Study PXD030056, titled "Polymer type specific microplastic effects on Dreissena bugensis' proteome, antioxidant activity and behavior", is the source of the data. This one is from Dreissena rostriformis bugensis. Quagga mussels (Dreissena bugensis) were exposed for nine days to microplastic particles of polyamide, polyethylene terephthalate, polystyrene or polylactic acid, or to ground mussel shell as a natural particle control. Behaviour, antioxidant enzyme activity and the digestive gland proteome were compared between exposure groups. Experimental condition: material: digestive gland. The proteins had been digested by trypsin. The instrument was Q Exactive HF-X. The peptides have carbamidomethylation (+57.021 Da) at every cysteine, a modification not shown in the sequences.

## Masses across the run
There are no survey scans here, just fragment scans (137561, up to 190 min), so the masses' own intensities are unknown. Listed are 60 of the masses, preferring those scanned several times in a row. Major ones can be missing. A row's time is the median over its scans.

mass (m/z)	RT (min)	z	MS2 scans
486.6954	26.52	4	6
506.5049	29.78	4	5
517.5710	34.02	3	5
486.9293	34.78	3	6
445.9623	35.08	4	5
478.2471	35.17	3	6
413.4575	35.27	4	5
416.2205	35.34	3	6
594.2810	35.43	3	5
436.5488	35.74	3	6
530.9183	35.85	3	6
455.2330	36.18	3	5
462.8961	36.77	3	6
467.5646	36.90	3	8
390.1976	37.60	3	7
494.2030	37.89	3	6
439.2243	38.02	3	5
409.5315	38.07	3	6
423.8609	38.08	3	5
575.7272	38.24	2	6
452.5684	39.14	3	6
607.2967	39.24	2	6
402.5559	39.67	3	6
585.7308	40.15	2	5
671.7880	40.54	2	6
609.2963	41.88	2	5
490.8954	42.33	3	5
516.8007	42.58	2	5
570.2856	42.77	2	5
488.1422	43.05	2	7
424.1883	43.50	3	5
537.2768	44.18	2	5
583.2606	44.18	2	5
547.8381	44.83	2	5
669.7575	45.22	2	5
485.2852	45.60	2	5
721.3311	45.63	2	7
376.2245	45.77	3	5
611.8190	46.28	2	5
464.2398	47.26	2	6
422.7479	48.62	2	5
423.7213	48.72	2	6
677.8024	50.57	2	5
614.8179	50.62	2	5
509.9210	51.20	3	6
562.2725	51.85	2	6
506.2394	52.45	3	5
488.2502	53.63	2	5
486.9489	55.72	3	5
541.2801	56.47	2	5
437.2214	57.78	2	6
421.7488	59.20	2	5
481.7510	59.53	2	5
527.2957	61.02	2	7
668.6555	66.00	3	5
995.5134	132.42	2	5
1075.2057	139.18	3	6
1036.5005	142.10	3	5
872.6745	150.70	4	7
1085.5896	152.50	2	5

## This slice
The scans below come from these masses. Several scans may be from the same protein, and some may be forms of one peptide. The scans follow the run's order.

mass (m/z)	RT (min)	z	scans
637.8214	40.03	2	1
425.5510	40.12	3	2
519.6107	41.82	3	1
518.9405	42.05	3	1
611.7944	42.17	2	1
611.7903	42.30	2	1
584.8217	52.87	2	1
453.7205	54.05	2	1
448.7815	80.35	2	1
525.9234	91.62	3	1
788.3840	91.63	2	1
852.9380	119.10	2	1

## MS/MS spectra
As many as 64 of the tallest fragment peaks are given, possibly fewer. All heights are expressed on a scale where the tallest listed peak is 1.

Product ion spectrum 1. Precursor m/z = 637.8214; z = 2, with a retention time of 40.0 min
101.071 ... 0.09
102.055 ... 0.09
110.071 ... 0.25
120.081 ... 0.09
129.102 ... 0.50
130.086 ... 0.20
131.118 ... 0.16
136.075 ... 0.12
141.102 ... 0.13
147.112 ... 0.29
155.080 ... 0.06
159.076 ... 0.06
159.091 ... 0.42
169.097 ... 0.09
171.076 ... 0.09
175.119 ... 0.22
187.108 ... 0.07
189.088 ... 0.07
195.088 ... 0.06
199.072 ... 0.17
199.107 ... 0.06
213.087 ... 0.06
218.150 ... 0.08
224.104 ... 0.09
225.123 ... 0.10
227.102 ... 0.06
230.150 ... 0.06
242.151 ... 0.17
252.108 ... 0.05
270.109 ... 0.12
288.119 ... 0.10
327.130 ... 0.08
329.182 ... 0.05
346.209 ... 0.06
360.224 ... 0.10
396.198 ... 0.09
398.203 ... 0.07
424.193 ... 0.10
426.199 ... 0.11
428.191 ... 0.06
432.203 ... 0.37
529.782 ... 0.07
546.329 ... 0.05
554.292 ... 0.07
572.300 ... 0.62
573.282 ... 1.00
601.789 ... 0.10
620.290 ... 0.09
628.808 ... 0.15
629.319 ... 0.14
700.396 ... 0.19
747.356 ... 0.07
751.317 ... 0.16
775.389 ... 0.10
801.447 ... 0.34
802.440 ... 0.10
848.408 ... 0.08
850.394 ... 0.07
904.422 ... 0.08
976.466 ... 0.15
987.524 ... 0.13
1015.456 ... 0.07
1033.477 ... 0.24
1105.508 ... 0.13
Fragment ions: 147.112 -> y_1 +K, 360.224 -> y_3 +NV, 572.300 -> y_5 +PD, 700.396 -> y_6 +K, 801.447 -> y_7 +T, 987.524 -> y_8 +W, 529.782 -> y_9^2+ +A, 288.119 -> b_3 +ESA, 129.102 -> y_1-H2O, 130.086 -> y_1-NH3, 554.292 -> y_5-H2O, 199.072 -> b_2-H2O, 270.109 -> b_3-H2O, 102.055 -> a_1, 189.088 -> a_2, 628.808 -> prec-H2O^2+, 327.130 -> int PDN, 426.199 -> int PDNV, 159.091 -> imm. W
Assignment: ESAWTKPDNVK (prob. 0.99)

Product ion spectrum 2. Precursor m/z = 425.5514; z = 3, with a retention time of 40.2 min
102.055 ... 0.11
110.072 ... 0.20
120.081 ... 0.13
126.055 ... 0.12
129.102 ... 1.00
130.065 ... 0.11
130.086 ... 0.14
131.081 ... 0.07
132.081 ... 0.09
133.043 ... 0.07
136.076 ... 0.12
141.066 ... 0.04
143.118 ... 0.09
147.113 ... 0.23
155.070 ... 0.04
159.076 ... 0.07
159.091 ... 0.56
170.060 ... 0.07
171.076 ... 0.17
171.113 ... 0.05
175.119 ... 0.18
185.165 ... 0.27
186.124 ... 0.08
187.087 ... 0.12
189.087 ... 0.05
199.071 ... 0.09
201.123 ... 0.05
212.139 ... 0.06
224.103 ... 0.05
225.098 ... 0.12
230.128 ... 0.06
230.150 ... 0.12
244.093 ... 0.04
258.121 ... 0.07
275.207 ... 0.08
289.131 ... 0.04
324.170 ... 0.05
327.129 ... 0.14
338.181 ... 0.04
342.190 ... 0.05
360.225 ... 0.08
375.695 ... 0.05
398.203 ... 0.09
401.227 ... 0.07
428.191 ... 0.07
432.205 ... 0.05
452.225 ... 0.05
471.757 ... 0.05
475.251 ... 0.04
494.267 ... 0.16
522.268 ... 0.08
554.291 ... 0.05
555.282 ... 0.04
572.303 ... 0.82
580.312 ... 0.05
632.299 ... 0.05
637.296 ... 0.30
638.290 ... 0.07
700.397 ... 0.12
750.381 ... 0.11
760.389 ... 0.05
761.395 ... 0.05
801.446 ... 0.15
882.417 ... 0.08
Same neutral mass as scan 1, at another charge and at about the same time. Recurring here: scan 1's y_1, y_3, y_5, y_6 and y_7.
Fragment ions: 147.113 -> y_1 +K, 360.225 -> y_3 +NV, 475.251 -> y_4 +D, 572.303 -> y_5 +P, 700.397 -> y_6 +K, 801.446 -> y_7 +T, 401.227 -> y_7^2+, 494.267 -> y_8^2+ +W, 129.102 -> y_1-H2O, 130.086 -> y_1-NH3, 554.291 -> y_5-H2O, 555.282 -> y_5-NH3, 342.190 -> y_6-NH3^2+, 199.071 -> b_2-H2O, 102.055 -> a_1, 189.087 -> a_2, 327.129 -> int PDN, 159.091 -> imm. W
Assignment: ESAWTKPDNVK (prob. 0.99)

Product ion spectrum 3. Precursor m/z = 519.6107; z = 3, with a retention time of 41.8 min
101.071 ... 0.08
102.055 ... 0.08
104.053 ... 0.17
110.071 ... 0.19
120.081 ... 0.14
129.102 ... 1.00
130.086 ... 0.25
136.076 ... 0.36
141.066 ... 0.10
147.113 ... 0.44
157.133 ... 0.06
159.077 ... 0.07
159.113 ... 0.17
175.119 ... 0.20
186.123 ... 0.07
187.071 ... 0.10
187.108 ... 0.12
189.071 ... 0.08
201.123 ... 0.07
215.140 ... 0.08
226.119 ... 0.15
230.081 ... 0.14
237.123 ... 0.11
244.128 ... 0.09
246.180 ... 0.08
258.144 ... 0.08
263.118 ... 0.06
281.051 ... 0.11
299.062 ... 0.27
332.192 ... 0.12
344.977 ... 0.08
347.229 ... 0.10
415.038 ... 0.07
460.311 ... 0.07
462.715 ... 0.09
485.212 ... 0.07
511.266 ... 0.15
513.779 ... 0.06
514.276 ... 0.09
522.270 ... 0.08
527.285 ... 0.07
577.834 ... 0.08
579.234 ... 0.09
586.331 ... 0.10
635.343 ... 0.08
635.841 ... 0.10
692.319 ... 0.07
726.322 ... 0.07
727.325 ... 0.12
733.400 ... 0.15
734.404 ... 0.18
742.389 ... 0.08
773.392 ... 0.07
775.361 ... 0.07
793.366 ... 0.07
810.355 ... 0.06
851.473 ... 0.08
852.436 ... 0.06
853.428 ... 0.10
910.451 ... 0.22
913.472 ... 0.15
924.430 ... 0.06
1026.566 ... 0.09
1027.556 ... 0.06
Fragment ions: 147.113 -> y_1 +K, 527.285 -> y_5, 913.472 -> y_8 +TER, 1026.566 -> y_9 +L, 513.779 -> y_9^2+, 577.834 -> y_10^2+ +K, 635.343 -> y_11^2+ +D, 742.389 -> y_13^2+ +DV, 187.071 -> b_2 +AD, 129.102 -> y_1-H2O, 130.086 -> y_1-NH3, 733.400 -> y_13-H2O^2+, 159.077 -> a_2, 258.144 -> a_3, 102.055 -> imm. E, 514.276 -> y_9^2+ isotope, 635.841 -> y_11^2+ isotope
Assignment: ADVDKLTERPPGEK with an M+2 precursor (prob. 0.99)

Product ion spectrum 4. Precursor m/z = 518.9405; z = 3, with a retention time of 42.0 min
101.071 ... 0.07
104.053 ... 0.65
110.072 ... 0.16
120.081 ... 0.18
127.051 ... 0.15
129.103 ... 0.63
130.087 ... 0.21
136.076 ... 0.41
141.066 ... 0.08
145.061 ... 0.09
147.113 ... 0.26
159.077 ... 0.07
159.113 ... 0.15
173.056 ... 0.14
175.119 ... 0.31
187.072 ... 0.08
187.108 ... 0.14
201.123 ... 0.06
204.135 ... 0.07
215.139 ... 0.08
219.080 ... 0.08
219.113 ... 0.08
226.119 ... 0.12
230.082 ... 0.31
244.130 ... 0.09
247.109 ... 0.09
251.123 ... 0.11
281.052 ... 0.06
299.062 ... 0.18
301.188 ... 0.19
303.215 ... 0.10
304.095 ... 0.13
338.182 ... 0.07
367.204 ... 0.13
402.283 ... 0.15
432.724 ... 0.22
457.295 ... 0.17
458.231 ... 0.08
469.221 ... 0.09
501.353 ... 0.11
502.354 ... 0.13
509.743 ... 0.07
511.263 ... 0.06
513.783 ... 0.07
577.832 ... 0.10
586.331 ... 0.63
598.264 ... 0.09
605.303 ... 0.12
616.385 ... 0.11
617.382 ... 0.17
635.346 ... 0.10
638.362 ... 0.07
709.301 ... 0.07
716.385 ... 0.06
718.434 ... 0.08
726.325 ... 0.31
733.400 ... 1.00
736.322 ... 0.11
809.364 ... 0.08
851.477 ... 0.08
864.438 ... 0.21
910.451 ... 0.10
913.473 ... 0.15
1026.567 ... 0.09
Fragment ions: 147.113 -> y_1 +K, 913.473 -> y_8, 1026.567 -> y_9 +L, 513.783 -> y_9^2+, 577.832 -> y_10^2+ +K, 635.346 -> y_11^2+ +D, 187.072 -> b_2 +AD, 129.103 -> y_1-H2O, 130.087 -> y_1-NH3, 159.077 -> a_2
Assignment: ADVDKLTERPPGEK (prob. 0.90)

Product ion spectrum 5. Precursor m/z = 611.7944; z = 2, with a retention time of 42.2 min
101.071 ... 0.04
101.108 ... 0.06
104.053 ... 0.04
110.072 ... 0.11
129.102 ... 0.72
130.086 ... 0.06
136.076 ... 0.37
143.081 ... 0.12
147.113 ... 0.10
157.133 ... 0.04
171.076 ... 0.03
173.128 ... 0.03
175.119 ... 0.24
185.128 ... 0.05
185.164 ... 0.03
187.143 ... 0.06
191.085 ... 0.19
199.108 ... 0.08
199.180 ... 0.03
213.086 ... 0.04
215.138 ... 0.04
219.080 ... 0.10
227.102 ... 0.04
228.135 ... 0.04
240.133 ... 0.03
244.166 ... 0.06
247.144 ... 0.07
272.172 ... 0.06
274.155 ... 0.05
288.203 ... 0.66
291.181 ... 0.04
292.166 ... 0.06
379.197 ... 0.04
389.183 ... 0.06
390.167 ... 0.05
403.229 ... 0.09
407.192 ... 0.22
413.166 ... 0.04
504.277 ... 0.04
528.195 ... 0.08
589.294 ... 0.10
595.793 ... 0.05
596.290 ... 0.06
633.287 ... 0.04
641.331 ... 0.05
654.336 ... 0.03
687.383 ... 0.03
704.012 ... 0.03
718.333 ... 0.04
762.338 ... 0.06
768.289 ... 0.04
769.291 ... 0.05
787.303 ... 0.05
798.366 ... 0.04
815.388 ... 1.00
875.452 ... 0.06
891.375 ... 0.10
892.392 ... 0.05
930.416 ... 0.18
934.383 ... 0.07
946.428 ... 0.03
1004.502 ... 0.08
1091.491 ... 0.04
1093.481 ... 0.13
Fragment ions: 147.113 -> y_1 +K, 244.166 -> y_2 +P, 687.383 -> y_5 +WEK, 875.452 -> y_7 +ST, 1004.502 -> y_8 +E, 219.080 -> b_2 +SM, 129.102 -> y_1-H2O, 130.086 -> y_1-NH3, 191.085 -> a_2, 101.108 -> imm. K, 104.053 -> imm. M
Assignment: SMESTWEKPK (prob. 0.90)

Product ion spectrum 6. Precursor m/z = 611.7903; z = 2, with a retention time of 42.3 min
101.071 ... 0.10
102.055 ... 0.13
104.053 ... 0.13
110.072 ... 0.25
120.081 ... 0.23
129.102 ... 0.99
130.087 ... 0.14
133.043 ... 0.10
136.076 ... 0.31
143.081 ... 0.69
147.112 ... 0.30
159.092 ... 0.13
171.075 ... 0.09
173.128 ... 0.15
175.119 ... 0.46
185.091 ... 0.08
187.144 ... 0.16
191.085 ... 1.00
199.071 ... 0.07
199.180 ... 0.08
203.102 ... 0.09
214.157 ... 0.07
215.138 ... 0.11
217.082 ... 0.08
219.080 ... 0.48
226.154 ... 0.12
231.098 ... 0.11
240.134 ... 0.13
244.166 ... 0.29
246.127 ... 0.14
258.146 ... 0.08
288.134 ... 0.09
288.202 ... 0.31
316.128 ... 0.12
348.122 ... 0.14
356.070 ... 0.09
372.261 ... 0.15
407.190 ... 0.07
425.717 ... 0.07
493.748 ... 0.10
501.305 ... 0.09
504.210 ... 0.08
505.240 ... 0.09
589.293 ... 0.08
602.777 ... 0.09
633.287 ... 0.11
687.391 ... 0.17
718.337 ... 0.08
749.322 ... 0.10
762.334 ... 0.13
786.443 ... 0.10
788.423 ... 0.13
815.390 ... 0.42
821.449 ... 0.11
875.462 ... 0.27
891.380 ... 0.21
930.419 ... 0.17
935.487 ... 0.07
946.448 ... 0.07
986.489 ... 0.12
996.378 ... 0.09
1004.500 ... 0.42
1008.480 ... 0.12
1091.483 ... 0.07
The same precursor as scan 5 and at about the same time. Shared peaks include scan 5's b_2, y_1, y_2, y_5, y_7 and y_8.
Fragment ions: 147.112 -> y_1 +K, 244.166 -> y_2 +P, 372.261 -> y_3 +K, 501.305 -> y_4 +E, 687.391 -> y_5 +W, 788.423 -> y_6 +T, 875.462 -> y_7 +S, 1004.500 -> y_8 +E, 219.080 -> b_2 +SM, 348.122 -> b_3 +E, 129.102 -> y_1-H2O, 130.087 -> y_1-NH3, 226.154 -> y_2-H2O, 986.489 -> y_8-H2O, 493.748 -> y_8-H2O^2+, 191.085 -> a_2, 504.210 -> int ESTW, 102.055 -> imm. E, 104.053 -> imm. M, 159.092 -> imm. W
Assignment: SMESTWEKPK (prob. 0.99)

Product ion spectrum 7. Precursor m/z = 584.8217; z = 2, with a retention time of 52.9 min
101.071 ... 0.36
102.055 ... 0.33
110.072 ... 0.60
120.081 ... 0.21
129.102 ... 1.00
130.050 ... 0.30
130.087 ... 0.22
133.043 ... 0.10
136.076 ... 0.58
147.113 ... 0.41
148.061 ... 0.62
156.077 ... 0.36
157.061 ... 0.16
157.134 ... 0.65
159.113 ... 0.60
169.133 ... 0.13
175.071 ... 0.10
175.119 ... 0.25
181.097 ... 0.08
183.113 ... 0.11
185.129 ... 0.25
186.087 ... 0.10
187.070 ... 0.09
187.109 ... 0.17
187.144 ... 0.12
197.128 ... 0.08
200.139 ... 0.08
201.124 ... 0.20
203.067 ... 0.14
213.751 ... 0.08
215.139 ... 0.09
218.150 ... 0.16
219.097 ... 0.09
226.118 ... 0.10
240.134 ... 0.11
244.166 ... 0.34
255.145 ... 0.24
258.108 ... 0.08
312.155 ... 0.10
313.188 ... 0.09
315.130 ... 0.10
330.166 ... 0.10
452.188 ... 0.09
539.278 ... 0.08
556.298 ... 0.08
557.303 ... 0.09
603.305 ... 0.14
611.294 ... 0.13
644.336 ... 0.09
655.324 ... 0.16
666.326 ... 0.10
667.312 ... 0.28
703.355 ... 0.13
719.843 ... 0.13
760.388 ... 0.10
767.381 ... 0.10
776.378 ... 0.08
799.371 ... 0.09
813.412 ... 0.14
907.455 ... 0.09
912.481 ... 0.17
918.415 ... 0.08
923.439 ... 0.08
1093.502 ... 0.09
Fragment ions: 147.113 -> y_1 +K, 813.412 -> y_6, 912.481 -> y_7 +V, 760.388 -> b_6, 129.102 -> y_1-H2O, 130.087 -> y_1-NH3, 240.134 -> b_2-NH3, 101.071 -> imm. Q, 102.055 -> imm. E, 120.081 -> imm. F, 136.076 -> imm. Y
Assignment: KQVFEQYVK (prob. 0.98)

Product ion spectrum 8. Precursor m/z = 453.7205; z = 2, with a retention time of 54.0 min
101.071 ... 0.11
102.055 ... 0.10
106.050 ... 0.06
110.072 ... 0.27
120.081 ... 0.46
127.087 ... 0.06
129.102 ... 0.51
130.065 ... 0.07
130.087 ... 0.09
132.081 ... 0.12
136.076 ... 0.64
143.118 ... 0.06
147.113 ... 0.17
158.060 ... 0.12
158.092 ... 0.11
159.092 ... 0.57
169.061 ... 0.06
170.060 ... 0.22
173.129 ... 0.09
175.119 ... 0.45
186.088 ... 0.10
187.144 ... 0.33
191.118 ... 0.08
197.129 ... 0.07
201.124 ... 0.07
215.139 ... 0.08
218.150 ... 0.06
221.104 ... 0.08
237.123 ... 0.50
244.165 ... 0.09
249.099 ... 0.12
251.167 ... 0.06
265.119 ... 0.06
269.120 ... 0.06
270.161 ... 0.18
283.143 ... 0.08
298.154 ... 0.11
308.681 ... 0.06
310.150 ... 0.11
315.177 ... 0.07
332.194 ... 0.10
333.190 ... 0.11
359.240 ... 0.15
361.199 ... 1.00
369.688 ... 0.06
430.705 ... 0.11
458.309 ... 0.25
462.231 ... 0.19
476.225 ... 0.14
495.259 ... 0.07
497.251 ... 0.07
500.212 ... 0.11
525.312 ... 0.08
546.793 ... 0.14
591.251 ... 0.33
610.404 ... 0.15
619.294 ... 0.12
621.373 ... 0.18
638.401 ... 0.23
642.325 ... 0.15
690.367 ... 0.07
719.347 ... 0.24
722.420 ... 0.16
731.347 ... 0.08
Fragment ions: 147.113 -> y_1 +K, 218.150 -> y_2 +A, 332.194 -> y_3 +N, 495.259 -> y_4 +Y, 642.325 -> y_5 +F, 265.119 -> b_2 +TY, 129.102 -> y_1-H2O, 130.087 -> y_1-NH3, 201.124 -> y_2-NH3, 237.123 -> a_2, 120.081 -> imm. F, 136.076 -> imm. Y
Assignment: TYFYNAK (prob. 0.98)

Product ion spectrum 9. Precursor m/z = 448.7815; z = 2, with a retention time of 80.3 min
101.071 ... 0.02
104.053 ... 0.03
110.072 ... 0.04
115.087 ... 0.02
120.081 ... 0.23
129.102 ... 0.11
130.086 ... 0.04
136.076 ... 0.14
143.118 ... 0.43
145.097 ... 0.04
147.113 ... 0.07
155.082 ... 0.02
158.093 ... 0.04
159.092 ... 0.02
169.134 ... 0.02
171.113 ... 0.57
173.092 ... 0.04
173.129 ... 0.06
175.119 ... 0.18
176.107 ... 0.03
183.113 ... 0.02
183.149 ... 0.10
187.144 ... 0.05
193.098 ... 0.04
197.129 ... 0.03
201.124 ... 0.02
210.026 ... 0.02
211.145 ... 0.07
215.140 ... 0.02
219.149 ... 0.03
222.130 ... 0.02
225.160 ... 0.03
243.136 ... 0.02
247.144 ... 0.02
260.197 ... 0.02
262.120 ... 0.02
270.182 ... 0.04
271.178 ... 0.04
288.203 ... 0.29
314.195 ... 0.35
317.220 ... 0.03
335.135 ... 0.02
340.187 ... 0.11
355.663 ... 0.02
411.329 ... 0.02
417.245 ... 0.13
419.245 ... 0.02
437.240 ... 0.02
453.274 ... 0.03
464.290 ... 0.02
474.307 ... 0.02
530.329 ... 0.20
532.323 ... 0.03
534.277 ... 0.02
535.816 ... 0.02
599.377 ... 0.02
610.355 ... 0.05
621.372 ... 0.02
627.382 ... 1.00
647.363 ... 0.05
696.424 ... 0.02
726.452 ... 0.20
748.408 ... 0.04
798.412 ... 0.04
Fragment ions: 175.119 -> y_1 +R, 288.203 -> y_2 +I, 417.245 -> y_3 +E, 530.329 -> y_4 +L, 627.382 -> y_5 +P, 314.195 -> y_5^2+, 726.452 -> y_6 +V, 171.113 -> b_2 +AV, 270.182 -> b_3 +V, 158.093 -> y_1-NH3, 271.178 -> y_2-NH3, 610.355 -> y_5-NH3, 143.118 -> a_2, 169.134 -> int VP-CO, 183.149 -> int PL-CO, 197.129 -> int VP, 211.145 -> int PL, 215.140 -> int LE-CO, 243.136 -> int LE, 340.187 -> int PLE, 453.274 -> int PLEI
Assignment: AVVPLEIR (prob. 0.99)

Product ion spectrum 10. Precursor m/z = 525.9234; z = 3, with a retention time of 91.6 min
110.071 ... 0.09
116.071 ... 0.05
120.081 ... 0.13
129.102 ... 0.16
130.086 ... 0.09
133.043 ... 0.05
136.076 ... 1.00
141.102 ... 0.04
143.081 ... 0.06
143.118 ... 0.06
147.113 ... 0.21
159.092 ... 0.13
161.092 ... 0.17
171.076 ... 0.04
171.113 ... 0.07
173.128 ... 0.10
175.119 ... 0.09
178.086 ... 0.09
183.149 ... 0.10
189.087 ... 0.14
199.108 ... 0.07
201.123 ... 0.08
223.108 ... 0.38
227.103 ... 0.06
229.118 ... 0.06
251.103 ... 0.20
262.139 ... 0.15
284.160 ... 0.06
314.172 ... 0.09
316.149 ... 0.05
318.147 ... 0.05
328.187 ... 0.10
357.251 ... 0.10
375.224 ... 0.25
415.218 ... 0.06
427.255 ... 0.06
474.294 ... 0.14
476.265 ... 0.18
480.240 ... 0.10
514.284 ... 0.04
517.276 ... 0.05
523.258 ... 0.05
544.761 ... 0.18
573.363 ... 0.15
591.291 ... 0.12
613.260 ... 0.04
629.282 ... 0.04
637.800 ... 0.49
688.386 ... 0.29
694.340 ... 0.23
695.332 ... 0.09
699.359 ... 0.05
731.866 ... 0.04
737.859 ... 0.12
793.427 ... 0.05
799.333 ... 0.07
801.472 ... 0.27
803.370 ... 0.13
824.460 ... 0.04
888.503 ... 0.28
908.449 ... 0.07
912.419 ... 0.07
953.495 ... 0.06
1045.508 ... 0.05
Fragment ions: 175.119 -> y_1 +R, 476.265 -> y_4 +LMG, 591.291 -> y_5 +D, 803.370 -> y_7 +PD, 480.240 -> y_8^2+ +R, 544.761 -> y_9^2+ +E, 637.800 -> y_10^2+ +W, 694.340 -> y_11^2+ +L, 737.859 -> y_12^2+ +S, 189.087 -> b_2 +TS, 629.282 -> y_10-NH3^2+, 171.076 -> b_2-H2O, 284.160 -> b_3-H2O, 161.092 -> a_2, 159.092 -> imm. W
Assignment: TSLWERPDDLMGR (prob. 0.99)

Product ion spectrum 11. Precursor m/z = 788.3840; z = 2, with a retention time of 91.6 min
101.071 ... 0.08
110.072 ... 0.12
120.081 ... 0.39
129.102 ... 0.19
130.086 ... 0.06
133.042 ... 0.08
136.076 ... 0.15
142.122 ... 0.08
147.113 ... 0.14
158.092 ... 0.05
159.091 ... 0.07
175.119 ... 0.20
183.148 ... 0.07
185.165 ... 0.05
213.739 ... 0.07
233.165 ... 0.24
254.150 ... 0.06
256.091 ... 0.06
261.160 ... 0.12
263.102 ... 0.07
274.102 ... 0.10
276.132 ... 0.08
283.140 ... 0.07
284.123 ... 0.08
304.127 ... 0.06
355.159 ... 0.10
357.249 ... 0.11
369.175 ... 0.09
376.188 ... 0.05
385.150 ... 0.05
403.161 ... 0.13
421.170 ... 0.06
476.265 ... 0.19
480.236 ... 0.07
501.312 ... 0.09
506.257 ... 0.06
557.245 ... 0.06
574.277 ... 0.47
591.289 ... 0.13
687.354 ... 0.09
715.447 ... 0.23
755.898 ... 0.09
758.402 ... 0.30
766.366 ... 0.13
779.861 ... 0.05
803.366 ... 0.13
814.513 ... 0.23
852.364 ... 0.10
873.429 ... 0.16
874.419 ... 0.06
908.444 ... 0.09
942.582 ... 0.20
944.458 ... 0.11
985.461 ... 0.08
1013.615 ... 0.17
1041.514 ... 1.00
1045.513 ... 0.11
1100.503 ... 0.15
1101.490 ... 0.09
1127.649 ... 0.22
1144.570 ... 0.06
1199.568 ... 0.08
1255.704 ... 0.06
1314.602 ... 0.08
Same neutral mass as scan 10, in a different charge state and at about the same time. The peaks in common include that scan's y_1, y_4, y_5, y_7 and y_8^2+.
Fragment ions: 175.119 -> y_1 +R, 476.265 -> y_4 +LMG, 591.289 -> y_5 +D, 803.366 -> y_7 +PD, 480.236 -> y_8^2+ +R, 985.461 -> b_8, 1100.503 -> b_9 +D, 158.092 -> y_1-NH3, 779.861 -> prec-NH3^2+, 159.091 -> imm. W
Assignment: TSLWERPDDLMGR (prob. 0.90)

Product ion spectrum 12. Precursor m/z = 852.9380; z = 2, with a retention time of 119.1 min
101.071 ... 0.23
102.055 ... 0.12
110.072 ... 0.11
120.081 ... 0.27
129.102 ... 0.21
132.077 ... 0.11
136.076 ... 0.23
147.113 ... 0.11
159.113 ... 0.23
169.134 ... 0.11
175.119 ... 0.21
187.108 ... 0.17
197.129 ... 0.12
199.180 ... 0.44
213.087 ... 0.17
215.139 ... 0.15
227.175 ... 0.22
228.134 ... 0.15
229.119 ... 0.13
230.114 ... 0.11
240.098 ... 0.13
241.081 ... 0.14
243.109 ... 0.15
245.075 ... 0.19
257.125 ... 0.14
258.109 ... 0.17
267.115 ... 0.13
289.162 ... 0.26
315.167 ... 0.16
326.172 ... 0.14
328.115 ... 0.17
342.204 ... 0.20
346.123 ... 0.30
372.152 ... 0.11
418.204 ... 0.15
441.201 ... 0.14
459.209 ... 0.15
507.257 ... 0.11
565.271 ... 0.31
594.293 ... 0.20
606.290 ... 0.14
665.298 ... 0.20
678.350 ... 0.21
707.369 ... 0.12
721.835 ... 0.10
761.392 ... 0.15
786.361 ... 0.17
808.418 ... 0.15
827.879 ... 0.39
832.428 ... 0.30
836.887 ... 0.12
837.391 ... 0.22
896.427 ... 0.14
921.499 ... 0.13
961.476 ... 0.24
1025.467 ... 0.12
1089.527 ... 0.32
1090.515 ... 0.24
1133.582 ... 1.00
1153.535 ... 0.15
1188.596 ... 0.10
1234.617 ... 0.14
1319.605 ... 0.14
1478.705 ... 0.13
Fragment ions: 147.113 -> y_1 +K, 507.257 -> y_4 +SSW, 594.293 -> y_5 +S, 707.369 -> y_6 +L, 808.418 -> y_7 +T, 921.499 -> y_8 +L, 1133.582 -> y_10 +PD, 1234.617 -> y_11 +T, 1478.705 -> y_13 +DE, 227.175 -> b_2 +LL, 342.204 -> b_3 +D, 129.102 -> y_1-H2O, 199.180 -> a_2, 326.172 -> int PDL, 328.115 -> int DET-H2O, 346.123 -> int DET, 459.209 -> int LDET, 102.055 -> imm. E
Assignment: LLDETPDLTLSSSWK (prob. 0.99)

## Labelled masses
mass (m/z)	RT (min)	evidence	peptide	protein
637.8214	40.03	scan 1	ESAWTKPDNVK	Transcription elongation regulator 1 (A0A9D4F001)
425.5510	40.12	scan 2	ESAWTKPDNVK	Transcription elongation regulator 1 (A0A9D4F001)
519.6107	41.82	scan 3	ADVDKLTERPPGEK with an M+2 precursor	Transcription elongation regulator 1 (A0A9D4F001)
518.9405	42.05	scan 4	ADVDKLTERPPGEK	Transcription elongation regulator 1 (A0A9D4F001)
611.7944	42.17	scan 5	SMESTWEKPK	Transcription elongation regulator 1 (A0A9D4F001)
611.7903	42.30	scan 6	SMESTWEKPK	Transcription elongation regulator 1 (A0A9D4F001)
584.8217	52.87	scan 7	KQVFEQYVK	Transcription elongation regulator 1 (A0A9D4F001)
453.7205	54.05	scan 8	TYFYNAK	Transcription elongation regulator 1 (A0A9D4F001)
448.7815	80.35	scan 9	AVVPLEIR	Transcription elongation regulator 1 (A0A9D4F001)
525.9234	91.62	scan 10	TSLWERPDDLMGR	Transcription elongation regulator 1 (A0A9D4F001)
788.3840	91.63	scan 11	TSLWERPDDLMGR	Transcription elongation regulator 1 (A0A9D4F001)
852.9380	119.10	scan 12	LLDETPDLTLSSSWK	Transcription elongation regulator 1 (A0A9D4F001)

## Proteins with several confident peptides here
- Scans 1, 2, 3, 4, 5, 6, 7, 8, 9, 10, 11 and 12: 8 peptides of Transcription elongation regulator 1 (DPMN_168083, A0A9D4F001, Dreissena polymorpha). These scans cover residues 220-226, 229-239, 385-394, 496-522, 573-580, 621-629 and 887-901 of its 921 residues.